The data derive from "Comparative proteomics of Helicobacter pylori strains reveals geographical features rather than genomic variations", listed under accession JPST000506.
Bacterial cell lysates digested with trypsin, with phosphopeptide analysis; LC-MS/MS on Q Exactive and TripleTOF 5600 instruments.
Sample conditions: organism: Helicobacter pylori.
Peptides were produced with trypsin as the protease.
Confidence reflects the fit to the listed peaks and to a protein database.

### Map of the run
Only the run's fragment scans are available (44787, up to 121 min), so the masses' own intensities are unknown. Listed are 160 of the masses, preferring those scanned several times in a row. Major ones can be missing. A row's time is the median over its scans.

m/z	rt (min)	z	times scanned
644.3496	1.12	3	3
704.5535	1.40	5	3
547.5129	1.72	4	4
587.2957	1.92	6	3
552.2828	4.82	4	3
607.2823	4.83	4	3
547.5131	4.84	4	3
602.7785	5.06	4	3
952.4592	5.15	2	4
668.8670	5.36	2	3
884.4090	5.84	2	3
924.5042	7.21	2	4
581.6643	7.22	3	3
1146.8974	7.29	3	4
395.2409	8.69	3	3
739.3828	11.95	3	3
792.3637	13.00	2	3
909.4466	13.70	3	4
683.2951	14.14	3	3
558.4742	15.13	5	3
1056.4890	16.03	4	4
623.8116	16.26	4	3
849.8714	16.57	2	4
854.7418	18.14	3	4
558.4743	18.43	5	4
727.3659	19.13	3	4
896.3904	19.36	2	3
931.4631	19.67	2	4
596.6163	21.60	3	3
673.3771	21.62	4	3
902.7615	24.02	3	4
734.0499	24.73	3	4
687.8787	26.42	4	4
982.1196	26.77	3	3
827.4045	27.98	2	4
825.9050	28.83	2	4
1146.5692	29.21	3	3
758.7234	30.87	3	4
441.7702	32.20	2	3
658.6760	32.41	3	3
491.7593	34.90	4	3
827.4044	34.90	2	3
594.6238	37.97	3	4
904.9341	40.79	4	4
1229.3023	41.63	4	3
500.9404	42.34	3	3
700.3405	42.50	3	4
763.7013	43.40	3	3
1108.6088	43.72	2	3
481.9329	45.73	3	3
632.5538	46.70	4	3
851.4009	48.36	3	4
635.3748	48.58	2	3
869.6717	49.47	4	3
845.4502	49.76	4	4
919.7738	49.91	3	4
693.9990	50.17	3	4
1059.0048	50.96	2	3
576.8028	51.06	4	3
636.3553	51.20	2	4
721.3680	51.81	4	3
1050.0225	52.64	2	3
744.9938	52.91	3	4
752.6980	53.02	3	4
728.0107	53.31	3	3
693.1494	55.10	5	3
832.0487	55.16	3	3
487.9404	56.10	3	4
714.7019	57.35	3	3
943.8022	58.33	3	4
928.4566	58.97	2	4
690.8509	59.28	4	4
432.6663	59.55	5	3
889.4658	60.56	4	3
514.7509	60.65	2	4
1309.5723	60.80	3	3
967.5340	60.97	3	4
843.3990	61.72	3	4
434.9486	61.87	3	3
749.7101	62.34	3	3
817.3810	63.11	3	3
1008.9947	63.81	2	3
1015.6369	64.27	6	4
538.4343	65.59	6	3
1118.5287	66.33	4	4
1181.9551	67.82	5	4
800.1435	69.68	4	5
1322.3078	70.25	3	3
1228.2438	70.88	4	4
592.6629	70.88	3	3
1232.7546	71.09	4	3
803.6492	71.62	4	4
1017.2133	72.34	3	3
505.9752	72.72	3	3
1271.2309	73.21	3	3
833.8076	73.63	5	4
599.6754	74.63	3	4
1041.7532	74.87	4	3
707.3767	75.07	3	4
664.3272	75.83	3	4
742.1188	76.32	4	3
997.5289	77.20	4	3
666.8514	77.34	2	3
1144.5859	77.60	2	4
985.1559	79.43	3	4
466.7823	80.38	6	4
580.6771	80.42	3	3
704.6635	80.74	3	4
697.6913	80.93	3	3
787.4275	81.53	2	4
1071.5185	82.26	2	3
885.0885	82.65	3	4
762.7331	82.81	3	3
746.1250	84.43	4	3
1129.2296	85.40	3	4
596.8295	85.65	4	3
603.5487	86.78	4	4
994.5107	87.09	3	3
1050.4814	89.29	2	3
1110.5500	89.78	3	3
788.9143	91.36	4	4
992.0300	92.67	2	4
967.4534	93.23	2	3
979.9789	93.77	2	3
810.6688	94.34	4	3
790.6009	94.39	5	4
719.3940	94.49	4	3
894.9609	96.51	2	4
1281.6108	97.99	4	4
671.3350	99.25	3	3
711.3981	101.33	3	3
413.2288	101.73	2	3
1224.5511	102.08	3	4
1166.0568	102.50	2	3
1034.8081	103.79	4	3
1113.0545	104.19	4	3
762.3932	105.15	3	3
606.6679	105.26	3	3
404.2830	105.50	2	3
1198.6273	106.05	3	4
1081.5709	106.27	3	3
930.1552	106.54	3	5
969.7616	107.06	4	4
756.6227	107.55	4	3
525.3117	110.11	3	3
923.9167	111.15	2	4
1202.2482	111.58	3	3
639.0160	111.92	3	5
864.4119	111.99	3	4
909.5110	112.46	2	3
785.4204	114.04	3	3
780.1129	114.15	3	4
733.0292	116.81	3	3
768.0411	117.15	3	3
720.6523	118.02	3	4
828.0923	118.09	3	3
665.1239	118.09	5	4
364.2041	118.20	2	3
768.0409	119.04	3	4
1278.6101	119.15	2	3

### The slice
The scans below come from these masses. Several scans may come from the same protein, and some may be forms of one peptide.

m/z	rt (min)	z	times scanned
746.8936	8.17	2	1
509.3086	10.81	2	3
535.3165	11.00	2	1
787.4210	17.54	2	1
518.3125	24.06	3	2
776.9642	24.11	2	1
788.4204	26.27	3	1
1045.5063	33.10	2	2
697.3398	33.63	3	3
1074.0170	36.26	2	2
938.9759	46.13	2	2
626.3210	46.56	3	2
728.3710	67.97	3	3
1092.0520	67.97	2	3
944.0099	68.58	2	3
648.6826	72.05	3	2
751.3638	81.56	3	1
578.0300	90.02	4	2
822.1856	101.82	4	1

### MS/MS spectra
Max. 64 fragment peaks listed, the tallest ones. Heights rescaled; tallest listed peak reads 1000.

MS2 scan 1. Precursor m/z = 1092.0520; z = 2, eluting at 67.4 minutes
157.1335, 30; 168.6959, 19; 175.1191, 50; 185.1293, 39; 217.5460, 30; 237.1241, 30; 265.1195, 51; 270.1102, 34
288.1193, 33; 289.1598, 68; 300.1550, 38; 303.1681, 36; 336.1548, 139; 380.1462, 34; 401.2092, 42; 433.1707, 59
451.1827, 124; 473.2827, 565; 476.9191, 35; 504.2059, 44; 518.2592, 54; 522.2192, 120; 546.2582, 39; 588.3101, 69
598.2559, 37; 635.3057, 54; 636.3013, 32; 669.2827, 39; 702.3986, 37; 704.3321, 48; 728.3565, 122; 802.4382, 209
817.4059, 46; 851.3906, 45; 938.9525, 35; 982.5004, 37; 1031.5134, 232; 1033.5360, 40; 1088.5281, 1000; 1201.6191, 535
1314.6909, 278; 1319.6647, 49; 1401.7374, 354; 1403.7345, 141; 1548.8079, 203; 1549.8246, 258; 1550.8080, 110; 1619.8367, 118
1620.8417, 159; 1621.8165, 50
ID: IADTYAFSLIGGGDTIDAINR
Chance of being right: 0.99
Protein: Phosphoglycerate kinase (pgk, P56154)
Identified fragments:
1088.5281 → y11
473.2827 → y4
1201.6191 → y12
1401.7374 → y14
1314.6909 → y13
1549.8246 → y15 iso1
1031.5134 → y10
802.4382 → y7
1548.8079 → y15
1620.8417 → y16 iso1
336.1548 → int TYA
451.1827 → int ADTY
1619.8367 → y16
1550.8080 → y15 iso2
588.3101 → y5
289.1598 → y2
635.3057 → b6
265.1195 → int TY
175.1191 → y1
851.3906 → b8-H2O
401.2092 → b4
546.2582 → b5-H2O
185.1293 → b2
300.1550 → b3
982.5004 → b9
380.1462 → int DTY
270.1102 → int ADT-H2O
288.1193 → int ADT
636.3013 → b6 iso1
157.1335 → a2
237.1241 → int TY-CO

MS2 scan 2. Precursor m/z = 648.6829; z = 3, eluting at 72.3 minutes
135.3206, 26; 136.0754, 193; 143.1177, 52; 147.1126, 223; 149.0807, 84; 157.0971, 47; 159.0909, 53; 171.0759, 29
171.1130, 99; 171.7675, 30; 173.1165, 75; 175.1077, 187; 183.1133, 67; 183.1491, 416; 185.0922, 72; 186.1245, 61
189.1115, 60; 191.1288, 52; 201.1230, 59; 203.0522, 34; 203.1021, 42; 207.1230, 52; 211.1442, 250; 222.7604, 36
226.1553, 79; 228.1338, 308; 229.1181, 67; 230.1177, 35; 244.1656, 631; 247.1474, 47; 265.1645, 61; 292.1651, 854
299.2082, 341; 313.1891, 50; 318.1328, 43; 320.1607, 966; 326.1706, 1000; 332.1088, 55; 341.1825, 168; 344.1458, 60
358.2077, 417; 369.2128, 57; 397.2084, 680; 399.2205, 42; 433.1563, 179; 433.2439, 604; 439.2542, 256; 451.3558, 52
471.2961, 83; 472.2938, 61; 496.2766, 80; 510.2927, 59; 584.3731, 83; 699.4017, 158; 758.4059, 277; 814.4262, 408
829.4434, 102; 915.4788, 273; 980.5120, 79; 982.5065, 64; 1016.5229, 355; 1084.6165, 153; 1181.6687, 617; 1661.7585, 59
ID: [Carbamidomethyl]-VYLPIDAVTTDDILNPK
Chance of being right: 0.90
Protein: Phosphoglycerate kinase (pgk, P56154)
Identified fragments:
326.1706 → int PID
320.1607 → b2
292.1651 → a2
397.2084 → int PIDA
244.1656 → y2
433.2439 → b3
358.2077 → y3
183.1491 → int LP-CO
814.4262 → y7
1016.5229 → y9
228.1338 → int LN
758.4059 → b6
915.4788 → y8
439.2542 → int LPID
211.1442 → int LP
147.1126 → y1
136.0754 → imm(Y)
175.1077 → int TT-CO
433.1563 → int TTDD
341.1825 → y3-NH3
699.4017 → y6
829.4434 → b7
171.1130 → int AV
584.3731 → y5
471.2961 → y4
496.2766 → int PIDAV
226.1553 → y2-H2O
185.0922 → int TT-H2O
229.1181 → int ID
183.1133 → int VT-H2O
344.1458 → int DDI
201.1230 → int VT
332.1088 → int TDD
143.1177 → int AV-CO
157.0971 → b1
318.1328 → int TTD
203.1021 → int TT
399.2205 → int IDAV

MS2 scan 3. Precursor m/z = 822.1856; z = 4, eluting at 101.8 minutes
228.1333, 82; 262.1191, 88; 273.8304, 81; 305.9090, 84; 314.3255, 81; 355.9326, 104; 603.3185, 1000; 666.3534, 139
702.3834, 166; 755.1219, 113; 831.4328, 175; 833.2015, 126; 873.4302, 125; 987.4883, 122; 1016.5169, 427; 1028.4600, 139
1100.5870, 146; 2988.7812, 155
ID: GLGNLFSLVHESQKPISYLSVGQEVPMDLK
Chance of being right: 0.60
Runners-up: something else (confidence 0.40)
Protein: Flagellar biosynthesis protein FlhF (flhF, O25679), if the peptide is right
Identified fragments:
603.3185 → y5
1016.5169 → y9
831.4328 → y7
702.3834 → y6
228.1333 → b3

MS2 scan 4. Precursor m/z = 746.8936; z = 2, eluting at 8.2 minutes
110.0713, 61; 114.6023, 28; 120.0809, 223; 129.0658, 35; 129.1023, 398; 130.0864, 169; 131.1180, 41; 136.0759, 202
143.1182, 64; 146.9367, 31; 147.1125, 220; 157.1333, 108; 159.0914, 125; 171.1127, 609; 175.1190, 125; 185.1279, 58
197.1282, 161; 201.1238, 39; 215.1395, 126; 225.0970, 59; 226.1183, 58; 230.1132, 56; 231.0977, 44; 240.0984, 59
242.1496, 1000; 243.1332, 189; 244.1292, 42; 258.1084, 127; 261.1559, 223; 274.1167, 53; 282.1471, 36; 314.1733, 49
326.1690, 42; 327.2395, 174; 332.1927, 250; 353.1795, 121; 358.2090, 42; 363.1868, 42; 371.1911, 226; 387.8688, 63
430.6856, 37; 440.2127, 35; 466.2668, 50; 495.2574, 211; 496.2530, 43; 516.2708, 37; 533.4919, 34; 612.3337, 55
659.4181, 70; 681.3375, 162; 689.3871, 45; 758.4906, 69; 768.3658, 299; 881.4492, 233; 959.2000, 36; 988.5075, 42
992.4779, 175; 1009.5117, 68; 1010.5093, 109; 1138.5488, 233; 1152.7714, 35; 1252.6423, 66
ID: IGALEQLSWYANK
Chance of being right: 0.99
Protein: Flagellar biosynthesis protein FlhF (flhF, O25679)
Identified fragments:
242.1496 → b3
171.1127 → b2
129.1023 → y1-H2O
768.3658 → y6
332.1927 → y3
1138.5488 → y9
881.4492 → y7
371.1911 → int LEQ
261.1559 → y2
147.1125 → y1
495.2574 → y4
136.0759 → imm(Y)
243.1332 → int LE
992.4779 → y8-NH3
130.0864 → y1-NH3
681.3375 → y5
258.1084 → int EQ
215.1395 → int LE-CO
159.0914 → imm(W)
353.1795 → int LEQ-H2O
157.1333 → int AL-CO
1009.5117 → y8
143.1182 → a2
240.0984 → int EQ-H2O
185.1279 → int AL
230.1132 → int EQ-CO
612.3337 → b6
274.1167 → int SW
466.2668 → b5-H2O
314.1733 → int ALE
496.2530 → y8-H2O 2+
244.1292 → y2-NH3
201.1238 → int LS
129.0658 → int GA

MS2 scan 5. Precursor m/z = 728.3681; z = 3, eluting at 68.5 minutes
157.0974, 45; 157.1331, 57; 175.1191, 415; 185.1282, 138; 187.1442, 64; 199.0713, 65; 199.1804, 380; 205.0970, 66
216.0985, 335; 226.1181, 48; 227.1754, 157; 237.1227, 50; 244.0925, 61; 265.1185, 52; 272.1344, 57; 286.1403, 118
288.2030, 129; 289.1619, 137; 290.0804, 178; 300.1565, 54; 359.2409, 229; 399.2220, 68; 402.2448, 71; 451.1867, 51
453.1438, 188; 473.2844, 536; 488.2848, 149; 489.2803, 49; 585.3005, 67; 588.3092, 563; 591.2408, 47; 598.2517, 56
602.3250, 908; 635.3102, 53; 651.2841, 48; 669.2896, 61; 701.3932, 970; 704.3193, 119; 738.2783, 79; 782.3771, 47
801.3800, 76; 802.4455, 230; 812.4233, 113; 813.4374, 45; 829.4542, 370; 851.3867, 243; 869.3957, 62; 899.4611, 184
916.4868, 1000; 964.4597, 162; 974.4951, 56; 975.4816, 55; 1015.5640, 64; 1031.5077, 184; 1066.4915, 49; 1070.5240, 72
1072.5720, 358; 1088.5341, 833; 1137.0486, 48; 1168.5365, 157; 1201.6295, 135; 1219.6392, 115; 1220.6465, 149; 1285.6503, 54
The same neutral mass as scan 1, at another charge. Shared peaks include that scan's y1, y2, y4, y5, y7, y10, y11 and y12.
ID: IADTYAFSLIGGGDTIDAINR
Chance of being right: 0.99
Protein: Phosphoglycerate kinase (pgk, P56154)
Identified fragments:
701.3932 → y6
1088.5341 → y11
588.3092 → y5
473.2844 → y4
175.1191 → y1
199.1804 → int LI-CO
851.3867 → b8-H2O
802.4455 → y7
899.4611 → y8-H2O
1031.5077 → y10
964.4597 → b9-H2O
227.1754 → int LI
185.1282 → b2
289.1619 → y2
1201.6295 → y12
286.1403 → y5-NH3 2+
1070.5240 → y11-H2O
402.2448 → y3
869.3957 → b8
157.1331 → a2
272.1344 → y2-NH3
974.4951 → y9
300.1565 → b3
635.3102 → b6
265.1185 → int TY
451.1867 → int ADTY
237.1227 → int TY-CO
782.3771 → b7

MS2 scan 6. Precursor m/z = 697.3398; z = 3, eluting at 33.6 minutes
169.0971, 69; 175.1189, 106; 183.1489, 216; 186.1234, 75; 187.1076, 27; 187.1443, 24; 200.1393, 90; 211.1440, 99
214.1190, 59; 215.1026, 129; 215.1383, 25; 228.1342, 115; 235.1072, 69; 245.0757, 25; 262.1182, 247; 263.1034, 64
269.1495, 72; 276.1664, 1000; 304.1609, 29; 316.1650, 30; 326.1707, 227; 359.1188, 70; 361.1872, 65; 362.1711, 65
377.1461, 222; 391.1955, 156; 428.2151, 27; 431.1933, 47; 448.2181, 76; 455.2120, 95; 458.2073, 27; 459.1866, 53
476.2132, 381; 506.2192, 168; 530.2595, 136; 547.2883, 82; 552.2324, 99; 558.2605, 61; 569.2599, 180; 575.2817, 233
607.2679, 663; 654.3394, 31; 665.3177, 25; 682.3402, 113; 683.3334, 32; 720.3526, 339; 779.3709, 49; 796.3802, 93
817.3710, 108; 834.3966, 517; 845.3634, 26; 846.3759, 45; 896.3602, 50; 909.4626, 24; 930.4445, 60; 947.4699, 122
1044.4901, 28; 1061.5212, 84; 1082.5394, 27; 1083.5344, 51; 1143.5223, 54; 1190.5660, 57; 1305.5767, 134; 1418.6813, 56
ID: VDFNVPLDENLNITDDTR
Chance of being right: 0.99
Protein: Phosphoglycerate kinase (pgk, P56154)
Identified fragments:
276.1664 → y2
607.2679 → y5
834.3966 → y7
476.2132 → b4
720.3526 → y6
262.1182 → int FN
575.2817 → b5
326.1707 → int PLD
377.1461 → int DFN
183.1489 → int PL-CO
569.2599 → int PLDEN
506.2192 → y4
391.1955 → y3
215.1026 → b2
947.4699 → y8
228.1342 → int NL
682.3402 → int PLDENL
817.3710 → y7-NH3
175.1189 → y1
211.1440 → int PL
455.2120 → int PLDE
200.1393 → int NL-CO
1061.5212 → y9
547.2883 → a5
448.2181 → a4
186.1234 → int NV-CO
359.1188 → int DEN
235.1072 → int DF-CO
362.1711 → b3
361.1872 → int FNV
263.1034 → int DF
558.2605 → b5-NH3
930.4445 → y8-NH3
214.1190 → int NV
1190.5660 → y10
1418.6813 → y12
1143.5223 → b10
459.1866 → b4-NH3
683.3334 → int PLDENL iso1
1044.4901 → y9-NH3
458.2073 → b4-H2O
187.1076 → a2
245.0757 → int DE
215.1383 → int IT
187.1443 → int IT-CO

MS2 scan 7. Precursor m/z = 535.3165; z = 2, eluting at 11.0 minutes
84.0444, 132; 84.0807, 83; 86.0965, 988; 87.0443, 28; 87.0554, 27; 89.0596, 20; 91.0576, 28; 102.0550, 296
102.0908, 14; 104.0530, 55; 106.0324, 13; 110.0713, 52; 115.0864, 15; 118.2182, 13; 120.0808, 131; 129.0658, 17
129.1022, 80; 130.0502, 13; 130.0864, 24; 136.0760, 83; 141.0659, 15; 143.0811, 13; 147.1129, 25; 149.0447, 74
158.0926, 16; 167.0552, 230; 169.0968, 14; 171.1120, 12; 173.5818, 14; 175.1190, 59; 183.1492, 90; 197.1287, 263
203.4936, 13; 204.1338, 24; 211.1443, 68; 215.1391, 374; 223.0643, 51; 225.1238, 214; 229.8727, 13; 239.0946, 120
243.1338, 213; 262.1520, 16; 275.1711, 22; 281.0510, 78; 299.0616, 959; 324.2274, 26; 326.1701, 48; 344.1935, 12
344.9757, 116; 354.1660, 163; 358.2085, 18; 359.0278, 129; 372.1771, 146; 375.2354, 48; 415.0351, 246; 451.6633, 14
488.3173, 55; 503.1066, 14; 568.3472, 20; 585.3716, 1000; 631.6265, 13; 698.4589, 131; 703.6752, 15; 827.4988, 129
ID: ELEIPILSR
Chance of being right: 0.99
Protein: UDP-N-acetylmuramate--L-alanine ligase (murC, O25340)
Identified fragments:
585.3716 → y5
86.0965 → imm(L/I)
215.1391 → a2
102.0550 → a1
225.1238 → b2-H2O
243.1338 → b2
354.1660 → b3-H2O
372.1771 → b3
84.0444 → imm(E-H2O)
698.4589 → y6
827.4988 → y7
183.1492 → int IP-CO
211.1443 → int IP
175.1190 → y1
488.3173 → y4
375.2354 → y3
324.2274 → int IPI
568.3472 → y5-NH3
358.2085 → y3-NH3
158.0926 → y1-NH3
262.1520 → y2

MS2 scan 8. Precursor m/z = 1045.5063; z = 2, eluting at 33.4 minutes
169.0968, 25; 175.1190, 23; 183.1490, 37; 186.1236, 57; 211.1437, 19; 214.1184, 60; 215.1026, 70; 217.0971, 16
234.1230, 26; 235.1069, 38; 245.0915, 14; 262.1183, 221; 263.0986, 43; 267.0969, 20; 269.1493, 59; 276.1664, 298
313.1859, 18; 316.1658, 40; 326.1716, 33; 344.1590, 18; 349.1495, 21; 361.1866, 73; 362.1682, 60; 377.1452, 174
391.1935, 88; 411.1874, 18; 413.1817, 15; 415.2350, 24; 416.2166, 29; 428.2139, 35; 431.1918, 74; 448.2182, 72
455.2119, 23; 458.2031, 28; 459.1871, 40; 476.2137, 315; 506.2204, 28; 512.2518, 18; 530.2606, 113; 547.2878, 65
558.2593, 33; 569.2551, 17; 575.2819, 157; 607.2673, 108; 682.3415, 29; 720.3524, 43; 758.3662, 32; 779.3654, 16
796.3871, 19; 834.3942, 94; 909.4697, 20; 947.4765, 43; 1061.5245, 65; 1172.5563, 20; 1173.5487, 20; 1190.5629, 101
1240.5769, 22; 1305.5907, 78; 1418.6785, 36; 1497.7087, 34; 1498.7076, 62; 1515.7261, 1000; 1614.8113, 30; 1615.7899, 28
The same neutral mass as scan 6, at another charge and at about the same time. Recurring here: that scan's y4, y5, y6, y7, y8, y9, y10 and y12.
ID: VDFNVPLDENLNITDDTR
Chance of being right: 0.99
Protein: Phosphoglycerate kinase (pgk, P56154)
Identified fragments:
1515.7261 → y13
476.2137 → b4
276.1664 → y2
262.1183 → int FN
377.1452 → int DFN
575.2819 → b5
607.2673 → y5
1190.5629 → y10
834.3942 → y7
391.1935 → y3
1305.5907 → y11
361.1866 → int FNV
448.2182 → a4
215.1026 → b2
1061.5245 → y9
547.2878 → a5
1498.7076 → y13-NH3
214.1184 → int NV
362.1682 → b3
186.1236 → int NV-CO
720.3524 → y6
263.0986 → int DF
947.4765 → y8
459.1871 → b4-NH3
235.1069 → int DF-CO
183.1490 → int PL-CO
1418.6785 → y12
1497.7087 → y13-H2O
558.2593 → b5-NH3
326.1716 → int PLD
758.3662 → y13 2+
682.3415 → int PLDENL
506.2204 → y4
458.2031 → b4-H2O
234.1230 → int FN-CO
455.2119 → int PLDE
175.1190 → y1
1173.5487 → y10-H2O iso1
1172.5563 → y10-H2O
211.1437 → int PL
344.1590 → b3-H2O
569.2551 → int PLDEN

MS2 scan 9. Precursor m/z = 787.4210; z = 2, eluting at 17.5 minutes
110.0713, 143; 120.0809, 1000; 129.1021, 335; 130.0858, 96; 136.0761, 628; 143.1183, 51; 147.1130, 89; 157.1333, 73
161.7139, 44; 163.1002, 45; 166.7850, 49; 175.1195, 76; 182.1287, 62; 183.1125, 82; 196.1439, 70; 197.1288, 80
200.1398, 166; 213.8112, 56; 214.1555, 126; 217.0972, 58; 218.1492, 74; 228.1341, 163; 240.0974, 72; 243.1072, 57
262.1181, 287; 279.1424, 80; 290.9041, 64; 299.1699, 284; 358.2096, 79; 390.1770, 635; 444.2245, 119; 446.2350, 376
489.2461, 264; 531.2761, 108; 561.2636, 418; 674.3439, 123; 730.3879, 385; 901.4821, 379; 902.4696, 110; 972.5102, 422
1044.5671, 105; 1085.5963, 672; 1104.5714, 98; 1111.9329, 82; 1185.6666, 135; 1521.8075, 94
ID: FNQVIANLIDGGNAK
Chance of being right: 0.99
Protein: Flagellar hook-associated protein 2 (fliD, A0AAE7TSF8)
Identified fragments:
120.0809 → imm(F)
1085.5963 → y11
390.1770 → b3
972.5102 → y10
561.2636 → y6
901.4821 → y9
446.2350 → y5
129.1021 → y1-H2O
262.1181 → b2
299.1699 → int IAN
489.2461 → b4
200.1398 → y2-H2O
228.1341 → int QV
674.3439 → y7
130.0858 → y1-NH3
147.1130 → y1
218.1492 → y2
243.1072 → int NQ

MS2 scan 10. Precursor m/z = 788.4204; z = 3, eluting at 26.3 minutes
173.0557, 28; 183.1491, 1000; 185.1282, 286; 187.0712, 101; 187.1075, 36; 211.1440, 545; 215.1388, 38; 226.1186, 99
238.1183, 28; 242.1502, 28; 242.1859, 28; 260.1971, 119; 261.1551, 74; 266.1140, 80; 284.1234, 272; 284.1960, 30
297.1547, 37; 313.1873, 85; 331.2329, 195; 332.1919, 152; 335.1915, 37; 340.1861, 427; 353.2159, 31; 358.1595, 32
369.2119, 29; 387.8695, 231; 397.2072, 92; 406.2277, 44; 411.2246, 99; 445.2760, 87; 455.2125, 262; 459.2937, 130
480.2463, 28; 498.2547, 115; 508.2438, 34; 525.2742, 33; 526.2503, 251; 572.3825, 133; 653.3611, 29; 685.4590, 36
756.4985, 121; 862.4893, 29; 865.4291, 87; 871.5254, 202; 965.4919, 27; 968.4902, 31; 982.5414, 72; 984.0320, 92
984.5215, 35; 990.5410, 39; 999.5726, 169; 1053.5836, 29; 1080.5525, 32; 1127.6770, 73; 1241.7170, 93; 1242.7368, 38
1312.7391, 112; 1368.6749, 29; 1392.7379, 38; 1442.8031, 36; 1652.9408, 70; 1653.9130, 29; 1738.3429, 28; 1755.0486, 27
ID: DAPLEDAPLEANKQDALLQALK
Chance of being right: 0.99
Protein: Flagellar biosynthesis protein FlhF (flhF, O25679)
Identified fragments:
340.1861 → int PLE
284.1234 → b3
455.2125 → int PLED
526.2503 → b5
871.5254 → y8
331.2329 → y3
999.5726 → y9
572.3825 → y5
459.2937 → y4
756.4985 → y7
260.1971 → y2
498.2547 → a5
187.0712 → b2
411.2246 → int APLE
1241.7170 → y11
397.2072 → b4
984.0320 → y18 2+
313.1873 → int LQA
266.1140 → b3-H2O
1127.6770 → y10
1242.7368 → y11 iso1
685.4590 → y6
984.5215 → y18 2+ iso1
508.2438 → b5-H2O
525.2742 → int PLEAN
358.1595 → int LED
369.2119 → a4
653.3611 → int PLEANK
242.1859 → y2-H2O

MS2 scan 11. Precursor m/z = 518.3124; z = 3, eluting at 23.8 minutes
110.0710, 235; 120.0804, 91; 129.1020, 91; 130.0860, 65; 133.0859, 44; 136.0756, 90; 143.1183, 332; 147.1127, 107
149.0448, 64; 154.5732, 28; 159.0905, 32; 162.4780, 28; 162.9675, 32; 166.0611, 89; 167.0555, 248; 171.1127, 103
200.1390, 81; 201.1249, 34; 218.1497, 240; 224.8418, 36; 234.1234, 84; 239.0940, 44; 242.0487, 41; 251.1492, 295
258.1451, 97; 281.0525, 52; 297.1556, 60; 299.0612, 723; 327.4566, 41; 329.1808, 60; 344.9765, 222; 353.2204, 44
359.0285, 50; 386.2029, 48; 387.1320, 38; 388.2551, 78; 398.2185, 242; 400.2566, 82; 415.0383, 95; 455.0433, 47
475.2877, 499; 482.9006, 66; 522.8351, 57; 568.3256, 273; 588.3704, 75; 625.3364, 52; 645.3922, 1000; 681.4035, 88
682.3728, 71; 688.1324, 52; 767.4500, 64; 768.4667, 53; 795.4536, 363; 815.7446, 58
ID: IHFIGIGGIGISGLAK
Chance of being right: 0.99
Protein: UDP-N-acetylmuramate--L-alanine ligase (murC, O25340)
Identified fragments:
645.3922 → y7
475.2877 → y5
795.4536 → b8
143.1183 → int IG-CO
251.1492 → b2
568.3256 → b5
398.2185 → b3
218.1497 → y2
110.0710 → imm(H)
147.1127 → y1
171.1127 → int IG
258.1451 → int GIS
120.0804 → imm(F)
129.1020 → y1-H2O
681.4035 → b6
200.1390 → y2-H2O
388.2551 → y4
588.3704 → y6
130.0860 → y1-NH3
767.4500 → a8
329.1808 → int SGLA
201.1249 → y2-NH3

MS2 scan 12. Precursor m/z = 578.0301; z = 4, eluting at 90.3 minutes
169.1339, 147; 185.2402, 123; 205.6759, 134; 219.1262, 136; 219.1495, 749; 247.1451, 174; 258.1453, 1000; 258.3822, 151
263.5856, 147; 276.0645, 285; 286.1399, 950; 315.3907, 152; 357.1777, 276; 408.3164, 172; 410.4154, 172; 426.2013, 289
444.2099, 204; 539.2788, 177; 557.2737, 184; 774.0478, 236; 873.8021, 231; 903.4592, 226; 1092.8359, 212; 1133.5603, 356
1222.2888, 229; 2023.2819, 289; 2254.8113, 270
ID: [Carbamidomethyl]-DLASLC[Carbamidomethyl]DVFVNDAFGTSHRK
Chance of being right: 0.40
Runners-up: something else (confidence 0.60)
Protein: Phosphoglycerate kinase (pgk, P56154), if the peptide is right
Identified fragments:
258.1453 → a2
286.1399 → b2
219.1495 → int VF-CO
426.2013 → b4-H2O
276.0645 → int C[Carbamidomethyl]D
357.1777 → b3
444.2099 → b4
539.2788 → b5-H2O
247.1451 → int VF

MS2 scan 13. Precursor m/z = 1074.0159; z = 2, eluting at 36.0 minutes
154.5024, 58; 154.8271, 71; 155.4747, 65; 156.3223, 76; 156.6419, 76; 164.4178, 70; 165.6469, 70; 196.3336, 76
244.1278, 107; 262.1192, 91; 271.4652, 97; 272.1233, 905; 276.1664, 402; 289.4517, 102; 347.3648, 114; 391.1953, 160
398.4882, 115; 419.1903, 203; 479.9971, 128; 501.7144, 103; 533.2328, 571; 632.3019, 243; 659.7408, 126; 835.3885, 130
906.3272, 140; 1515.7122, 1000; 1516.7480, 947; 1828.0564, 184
ID: [Carbamidomethyl]-VDFNVPLDENLNITDDTR
Chance of being right: 0.40
Runners-up: something else (confidence 0.60)
Protein: Phosphoglycerate kinase (pgk, P56154), if the peptide is right
Identified fragments:
1515.7122 → y13
272.1233 → b2
533.2328 → b4
276.1664 → y2
632.3019 → b5
419.1903 → b3
391.1953 → y3
244.1278 → a2
262.1192 → int FN

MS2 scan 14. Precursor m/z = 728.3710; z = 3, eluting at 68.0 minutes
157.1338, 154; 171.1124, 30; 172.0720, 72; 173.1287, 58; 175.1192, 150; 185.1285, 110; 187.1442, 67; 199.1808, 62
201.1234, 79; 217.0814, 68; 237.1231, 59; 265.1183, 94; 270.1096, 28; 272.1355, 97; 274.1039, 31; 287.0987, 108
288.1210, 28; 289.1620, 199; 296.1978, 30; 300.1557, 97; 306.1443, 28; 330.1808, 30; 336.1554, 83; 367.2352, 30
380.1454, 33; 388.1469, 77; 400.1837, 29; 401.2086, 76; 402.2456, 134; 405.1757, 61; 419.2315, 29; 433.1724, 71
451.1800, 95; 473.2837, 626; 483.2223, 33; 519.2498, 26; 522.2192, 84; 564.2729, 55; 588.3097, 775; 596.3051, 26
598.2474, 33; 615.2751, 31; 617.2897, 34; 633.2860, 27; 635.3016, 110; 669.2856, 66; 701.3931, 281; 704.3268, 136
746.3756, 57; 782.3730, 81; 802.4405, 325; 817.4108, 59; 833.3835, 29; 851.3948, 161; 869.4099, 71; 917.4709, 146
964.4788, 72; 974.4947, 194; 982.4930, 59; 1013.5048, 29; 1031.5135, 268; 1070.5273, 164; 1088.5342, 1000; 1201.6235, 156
The same neutral mass as scan 1, at another charge. The peaks in common include that scan's y1, y2, y4, y5, y7, y10, y11 and y12.
ID: IADTYAFSLIGGGDTIDAINR
Chance of being right: 0.99
Protein: Phosphoglycerate kinase (pgk, P56154)
Identified fragments:
1088.5342 → y11
588.3097 → y5
473.2837 → y4
802.4405 → y7
701.3931 → y6
1031.5135 → y10
289.1620 → y2
974.4947 → y9
1070.5273 → y11-H2O
851.3948 → b8-H2O
1201.6235 → y12
157.1338 → a2
175.1192 → y1
917.4709 → y8
402.2456 → y3
185.1285 → b2
635.3016 → b6
287.0987 → int GGGD
272.1355 → y2-NH3
300.1557 → b3
451.1800 → int ADTY
265.1183 → int TY
336.1554 → int TYA
782.3730 → b7
201.1234 → int SL
401.2086 → b4
964.4788 → b9-H2O
172.0720 → int GGG
869.4099 → b8
217.0814 → int DT
237.1231 → int TY-CO
982.4930 → b9
173.1287 → int SL-CO
564.2729 → b5
617.2897 → b6-H2O
483.2223 → int TYAF
380.1454 → int DTY
274.1039 → int GDT
171.1124 → int IG
419.2315 → int AFSL
1013.5048 → y10-H2O
270.1096 → int ADT-H2O
288.1210 → int ADT
306.1443 → int AFS

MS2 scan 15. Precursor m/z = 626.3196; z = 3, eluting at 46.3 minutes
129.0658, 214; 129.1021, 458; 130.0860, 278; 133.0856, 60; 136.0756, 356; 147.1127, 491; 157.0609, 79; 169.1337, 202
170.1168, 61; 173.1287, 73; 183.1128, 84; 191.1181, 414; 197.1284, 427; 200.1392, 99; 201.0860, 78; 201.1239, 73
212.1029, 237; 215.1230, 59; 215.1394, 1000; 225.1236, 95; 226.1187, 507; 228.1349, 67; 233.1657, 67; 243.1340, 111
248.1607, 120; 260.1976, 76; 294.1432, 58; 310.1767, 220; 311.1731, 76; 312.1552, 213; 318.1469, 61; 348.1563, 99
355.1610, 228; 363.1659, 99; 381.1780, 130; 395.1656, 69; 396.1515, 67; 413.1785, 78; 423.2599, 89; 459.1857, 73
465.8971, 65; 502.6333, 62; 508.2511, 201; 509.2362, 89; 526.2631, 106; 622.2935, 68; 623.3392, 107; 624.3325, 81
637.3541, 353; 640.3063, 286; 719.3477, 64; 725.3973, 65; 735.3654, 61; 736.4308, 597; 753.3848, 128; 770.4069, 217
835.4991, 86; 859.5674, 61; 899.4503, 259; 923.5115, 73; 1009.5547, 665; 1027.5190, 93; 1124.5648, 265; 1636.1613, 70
ID: NPNSINIPQEFAEIYK
Chance of being right: 0.99
Protein: Flagellar biosynthesis protein FlhF (flhF, O25679)
Identified fragments:
147.1127 → y1
129.1021 → y1-H2O
136.0756 → imm(Y)
640.3063 → b6
130.0860 → y1-NH3
1124.5648 → y9
899.4503 → y7
212.1029 → b2
355.1610 → int PQE
310.1767 → y2
770.4069 → y6
508.2511 → b5-H2O
753.3848 → b7
623.3392 → y5
526.2631 → b5
348.1563 → int EFA
1027.5190 → y8
423.2599 → y3
509.2362 → b5-NH3
624.3325 → y5 iso1
413.1785 → b4
395.1656 → b4-H2O
622.2935 → b6-H2O
396.1515 → b4-NH3
725.3973 → a7

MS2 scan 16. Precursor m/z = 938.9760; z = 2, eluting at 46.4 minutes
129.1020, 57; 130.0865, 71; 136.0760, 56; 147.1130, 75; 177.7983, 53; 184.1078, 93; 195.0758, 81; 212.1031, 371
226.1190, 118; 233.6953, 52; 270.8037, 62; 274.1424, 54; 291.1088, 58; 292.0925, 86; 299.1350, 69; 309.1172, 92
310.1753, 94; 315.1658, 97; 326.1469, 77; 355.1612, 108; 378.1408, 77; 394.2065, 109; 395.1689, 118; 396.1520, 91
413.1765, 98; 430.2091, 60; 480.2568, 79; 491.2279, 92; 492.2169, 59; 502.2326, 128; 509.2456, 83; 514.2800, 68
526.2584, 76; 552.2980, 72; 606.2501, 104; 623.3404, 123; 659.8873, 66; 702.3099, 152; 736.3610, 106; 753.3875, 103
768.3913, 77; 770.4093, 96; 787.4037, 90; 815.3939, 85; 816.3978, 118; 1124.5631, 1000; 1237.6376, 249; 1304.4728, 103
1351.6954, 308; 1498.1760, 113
Same neutral mass as scan 15, at another charge and at about the same time. Shared peaks include that scan's b4, b5, b7, y1, y2, y5, y6 and y9.
ID: NPNSINIPQEFAEIYK
Chance of being right: 0.99
Protein: Flagellar biosynthesis protein FlhF (flhF, O25679)
Identified fragments:
1124.5631 → y9
212.1031 → b2
1351.6954 → y11
1237.6376 → y10
702.3099 → int PQEFAE
502.2326 → int PQEF
623.3404 → y5
395.1689 → b4-H2O
226.1190 → int PQ
355.1612 → int PQE
736.3610 → b7-NH3
753.3875 → b7
413.1765 → b4
315.1658 → int NSI
770.4093 → y6
310.1753 → y2
184.1078 → a2
309.1172 → b3-NH3
396.1520 → b4-NH3
195.0758 → b2-NH3
326.1469 → b3
526.2584 → b5
147.1130 → y1
552.2980 → y4
130.0865 → y1-NH3
299.1350 → int PNS
129.1020 → y1-H2O
136.0760 → imm(Y)

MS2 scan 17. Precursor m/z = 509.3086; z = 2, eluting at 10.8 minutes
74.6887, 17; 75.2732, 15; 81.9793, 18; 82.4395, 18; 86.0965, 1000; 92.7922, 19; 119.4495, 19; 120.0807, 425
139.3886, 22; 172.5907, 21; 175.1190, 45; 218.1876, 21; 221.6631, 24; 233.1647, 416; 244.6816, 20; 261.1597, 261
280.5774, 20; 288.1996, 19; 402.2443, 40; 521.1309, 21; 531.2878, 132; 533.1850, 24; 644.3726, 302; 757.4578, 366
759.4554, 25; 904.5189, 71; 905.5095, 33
ID: IFLLENIR
Chance of being right: 0.99
Protein: Phosphoglycerate kinase (pgk, P56154)
Identified fragments:
86.0965 → imm(L/I)
120.0807 → imm(F)
233.1647 → a2
757.4578 → y6
644.3726 → y5
261.1597 → b2
531.2878 → y4
904.5189 → y7
175.1190 → y1
402.2443 → y3
905.5095 → y7 iso1
288.1996 → y2

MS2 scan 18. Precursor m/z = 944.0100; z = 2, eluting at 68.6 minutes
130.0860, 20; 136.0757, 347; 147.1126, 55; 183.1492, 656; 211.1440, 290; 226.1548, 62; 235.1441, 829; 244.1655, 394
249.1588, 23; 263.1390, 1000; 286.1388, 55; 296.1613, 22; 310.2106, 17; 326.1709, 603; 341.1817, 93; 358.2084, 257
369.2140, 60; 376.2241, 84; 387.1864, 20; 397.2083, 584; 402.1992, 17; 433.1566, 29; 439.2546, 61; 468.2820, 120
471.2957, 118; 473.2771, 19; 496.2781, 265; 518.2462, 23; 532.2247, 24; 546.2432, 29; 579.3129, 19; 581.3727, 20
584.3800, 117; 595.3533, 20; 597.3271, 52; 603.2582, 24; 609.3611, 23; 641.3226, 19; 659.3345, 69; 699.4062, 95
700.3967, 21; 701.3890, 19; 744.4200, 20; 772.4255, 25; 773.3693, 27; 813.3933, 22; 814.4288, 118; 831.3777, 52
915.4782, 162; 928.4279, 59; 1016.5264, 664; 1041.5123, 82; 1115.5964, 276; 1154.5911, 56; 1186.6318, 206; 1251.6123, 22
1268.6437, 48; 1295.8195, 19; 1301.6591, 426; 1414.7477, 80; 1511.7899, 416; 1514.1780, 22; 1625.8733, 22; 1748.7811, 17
Against scan 2, this peptide measures about 57.02 Da lighter. Shared peaks include that scan's y2, y3, y4, y5, y6, y7, y8 and y9. Shifted by that mass: scan 2's b2 to 263.1390, b3 to 376.2241, b6 to 701.3890, b7 to 772.4255.
ID: VYLPIDAVTTDDILNPK
Chance of being right: 0.99
Protein: Phosphoglycerate kinase (pgk, P56154)
Identified fragments:
263.1390 → b2
235.1441 → a2
1016.5264 → y9
183.1492 → int LP-CO
326.1709 → int PID
397.2083 → int PIDA
1301.6591 → y12
1511.7899 → y14
244.1655 → y2
136.0757 → imm(Y)
211.1440 → int LP
1115.5964 → y10
496.2781 → int PIDAV
358.2084 → y3
1186.6318 → y11
915.4782 → y8
814.4288 → y7
471.2957 → y4
584.3800 → y5
699.4062 → y6
341.1817 → y3-NH3
376.2241 → b3
1414.7477 → y13
226.1548 → y2-H2O
439.2546 → int LPID
147.1126 → y1
286.1388 → int DAV
597.3271 → int PIDAVT
433.1566 → int TTDD
772.4255 → b7
130.0860 → y1-NH3
744.4200 → a7
387.1864 → int DAVT
473.2771 → b4
701.3890 → b6

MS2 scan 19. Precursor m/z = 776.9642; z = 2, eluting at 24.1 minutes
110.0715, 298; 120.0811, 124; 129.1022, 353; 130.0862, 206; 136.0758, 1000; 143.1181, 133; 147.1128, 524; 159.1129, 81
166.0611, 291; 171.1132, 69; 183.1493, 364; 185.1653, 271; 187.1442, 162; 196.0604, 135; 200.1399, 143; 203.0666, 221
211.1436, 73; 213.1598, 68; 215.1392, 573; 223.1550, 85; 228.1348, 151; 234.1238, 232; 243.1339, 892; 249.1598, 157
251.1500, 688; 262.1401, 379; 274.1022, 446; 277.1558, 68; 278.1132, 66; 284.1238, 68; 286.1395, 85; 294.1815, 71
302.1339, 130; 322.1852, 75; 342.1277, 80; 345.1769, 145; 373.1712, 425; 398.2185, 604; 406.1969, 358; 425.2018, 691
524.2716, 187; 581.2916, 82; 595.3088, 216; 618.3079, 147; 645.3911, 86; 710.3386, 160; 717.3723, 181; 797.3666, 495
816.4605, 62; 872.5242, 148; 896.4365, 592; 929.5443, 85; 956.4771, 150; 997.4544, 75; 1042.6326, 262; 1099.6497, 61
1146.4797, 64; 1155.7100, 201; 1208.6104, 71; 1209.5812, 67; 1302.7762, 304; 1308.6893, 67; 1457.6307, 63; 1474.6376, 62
Same neutral mass as scan 11, in a different charge state and at about the same time. Recurring here: scan 11's b2, b3, y1 and y7.
ID: IHFIGIGGIGISGLAK
Chance of being right: 0.90
Protein: UDP-N-acetylmuramate--L-alanine ligase (murC, O25340)
Identified fragments:
251.1500 → b2
398.2185 → b3
147.1128 → y1
129.1022 → y1-H2O
1302.7762 → y14
110.0715 → imm(H)
1042.6326 → y12
130.0862 → y1-NH3
1155.7100 → y13
228.1348 → int GIG
872.5242 → y10
200.1399 → y2-H2O
120.0811 → imm(F)
645.3911 → y7
223.1550 → a2

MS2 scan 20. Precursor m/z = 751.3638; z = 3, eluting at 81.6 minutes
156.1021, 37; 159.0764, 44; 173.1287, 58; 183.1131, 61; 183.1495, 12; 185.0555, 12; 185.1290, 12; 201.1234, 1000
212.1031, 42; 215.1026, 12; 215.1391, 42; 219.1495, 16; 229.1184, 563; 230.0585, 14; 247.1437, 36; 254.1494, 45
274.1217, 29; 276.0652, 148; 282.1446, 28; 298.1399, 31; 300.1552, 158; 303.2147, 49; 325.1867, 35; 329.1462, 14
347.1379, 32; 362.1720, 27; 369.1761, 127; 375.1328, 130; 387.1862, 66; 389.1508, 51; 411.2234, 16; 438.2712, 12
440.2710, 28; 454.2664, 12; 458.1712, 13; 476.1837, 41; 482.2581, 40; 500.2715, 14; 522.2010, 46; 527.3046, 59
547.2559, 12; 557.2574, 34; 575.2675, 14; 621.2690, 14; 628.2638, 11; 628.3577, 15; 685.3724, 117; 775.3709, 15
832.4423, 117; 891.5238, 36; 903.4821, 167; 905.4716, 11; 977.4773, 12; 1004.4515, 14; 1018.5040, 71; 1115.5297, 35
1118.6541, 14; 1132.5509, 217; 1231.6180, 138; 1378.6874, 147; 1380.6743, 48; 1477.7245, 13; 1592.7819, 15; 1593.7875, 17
ID: DLASLC[Carbamidomethyl]DVFVNDAFGTSHRK
Chance of being right: 0.99
Protein: Phosphoglycerate kinase (pgk, P56154)
Identified fragments:
201.1234 → a2
229.1184 → b2
1132.5509 → y10
903.4821 → y8
300.1552 → b3
276.0652 → int C[Carbamidomethyl]D
1378.6874 → y12
1231.6180 → y11
375.1328 → int C[Carbamidomethyl]DV
369.1761 → b4-H2O
685.3724 → y6
832.4423 → y7
1018.5040 → y9
387.1862 → b4
527.3046 → y4
389.1508 → int LC[Carbamidomethyl]D
303.2147 → y2
522.2010 → int C[Carbamidomethyl]DVF
159.0764 → int AS
476.1837 → int SLC[Carbamidomethyl]D
482.2581 → b5-H2O
247.1437 → int VF
1115.5297 → y10-NH3
274.1217 → int LC[Carbamidomethyl]
282.1446 → b3-H2O
440.2710 → y3
362.1720 → int DVF
1593.7875 → y14 iso1
219.1495 → int VF-CO
628.3577 → y5
1592.7819 → y14
500.2715 → b5
329.1462 → int VND
215.1026 → int DV
185.1290 → int LA

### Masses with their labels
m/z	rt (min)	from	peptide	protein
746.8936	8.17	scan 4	IGALEQLSWYANK	flhF
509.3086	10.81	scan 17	IFLLENIR	pgk
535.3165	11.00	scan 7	ELEIPILSR	murC
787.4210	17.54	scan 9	FNQVIANLIDGGNAK	fliD
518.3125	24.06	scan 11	IHFIGIGGIGISGLAK	murC
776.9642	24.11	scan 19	IHFIGIGGIGISGLAK	murC
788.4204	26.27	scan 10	DAPLEDAPLEANKQDALLQALK	flhF
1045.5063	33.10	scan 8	VDFNVPLDENLNITDDTR	pgk
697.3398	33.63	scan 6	VDFNVPLDENLNITDDTR	pgk
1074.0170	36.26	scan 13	[Carbamidomethyl]-VDFNVPLDENLNITDDTR (only a guess)	pgk, if the peptide is right
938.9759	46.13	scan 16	NPNSINIPQEFAEIYK	flhF
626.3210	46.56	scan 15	NPNSINIPQEFAEIYK	flhF
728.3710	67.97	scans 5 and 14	IADTYAFSLIGGGDTIDAINR	pgk
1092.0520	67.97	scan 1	IADTYAFSLIGGGDTIDAINR	pgk
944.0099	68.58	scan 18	VYLPIDAVTTDDILNPK	pgk
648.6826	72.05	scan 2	[Carbamidomethyl]-VYLPIDAVTTDDILNPK	pgk
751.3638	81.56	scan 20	DLASLC[Carbamidomethyl]DVFVNDAFGTSHRK	pgk
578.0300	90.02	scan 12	[Carbamidomethyl]-DLASLC[Carbamidomethyl]DVFVNDAFGTSHRK (only a guess)	pgk, if the peptide is right
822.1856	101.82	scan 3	GLGNLFSLVHESQKPISYLSVGQEVPMDLK (uncertain)	flhF, if the peptide is right

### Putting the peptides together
- Scans 1, 2, 5, 6, 8, 14, 17, 18 and 20: 5 peptides of Phosphoglycerate kinase (pgk, P56154). These scans cover residues 28-45, 118-125, 140-159, 268-284 and 346-366 of its 402 residues. Scans 12 and 13 may belong here too.
- Scans 4, 10, 15 and 16: 3 peptides of Flagellar biosynthesis protein FlhF (flhF, O25679). These scans cover residues 116-137, 183-198 and 300-312 of its 459 residues. Scan 3 may belong here too.
- Scans 7, 11 and 19: 2 peptides of UDP-N-acetylmuramate--L-alanine ligase (murC, O25340). These scans cover residues 17-32 and 95-103 of its 449 residues.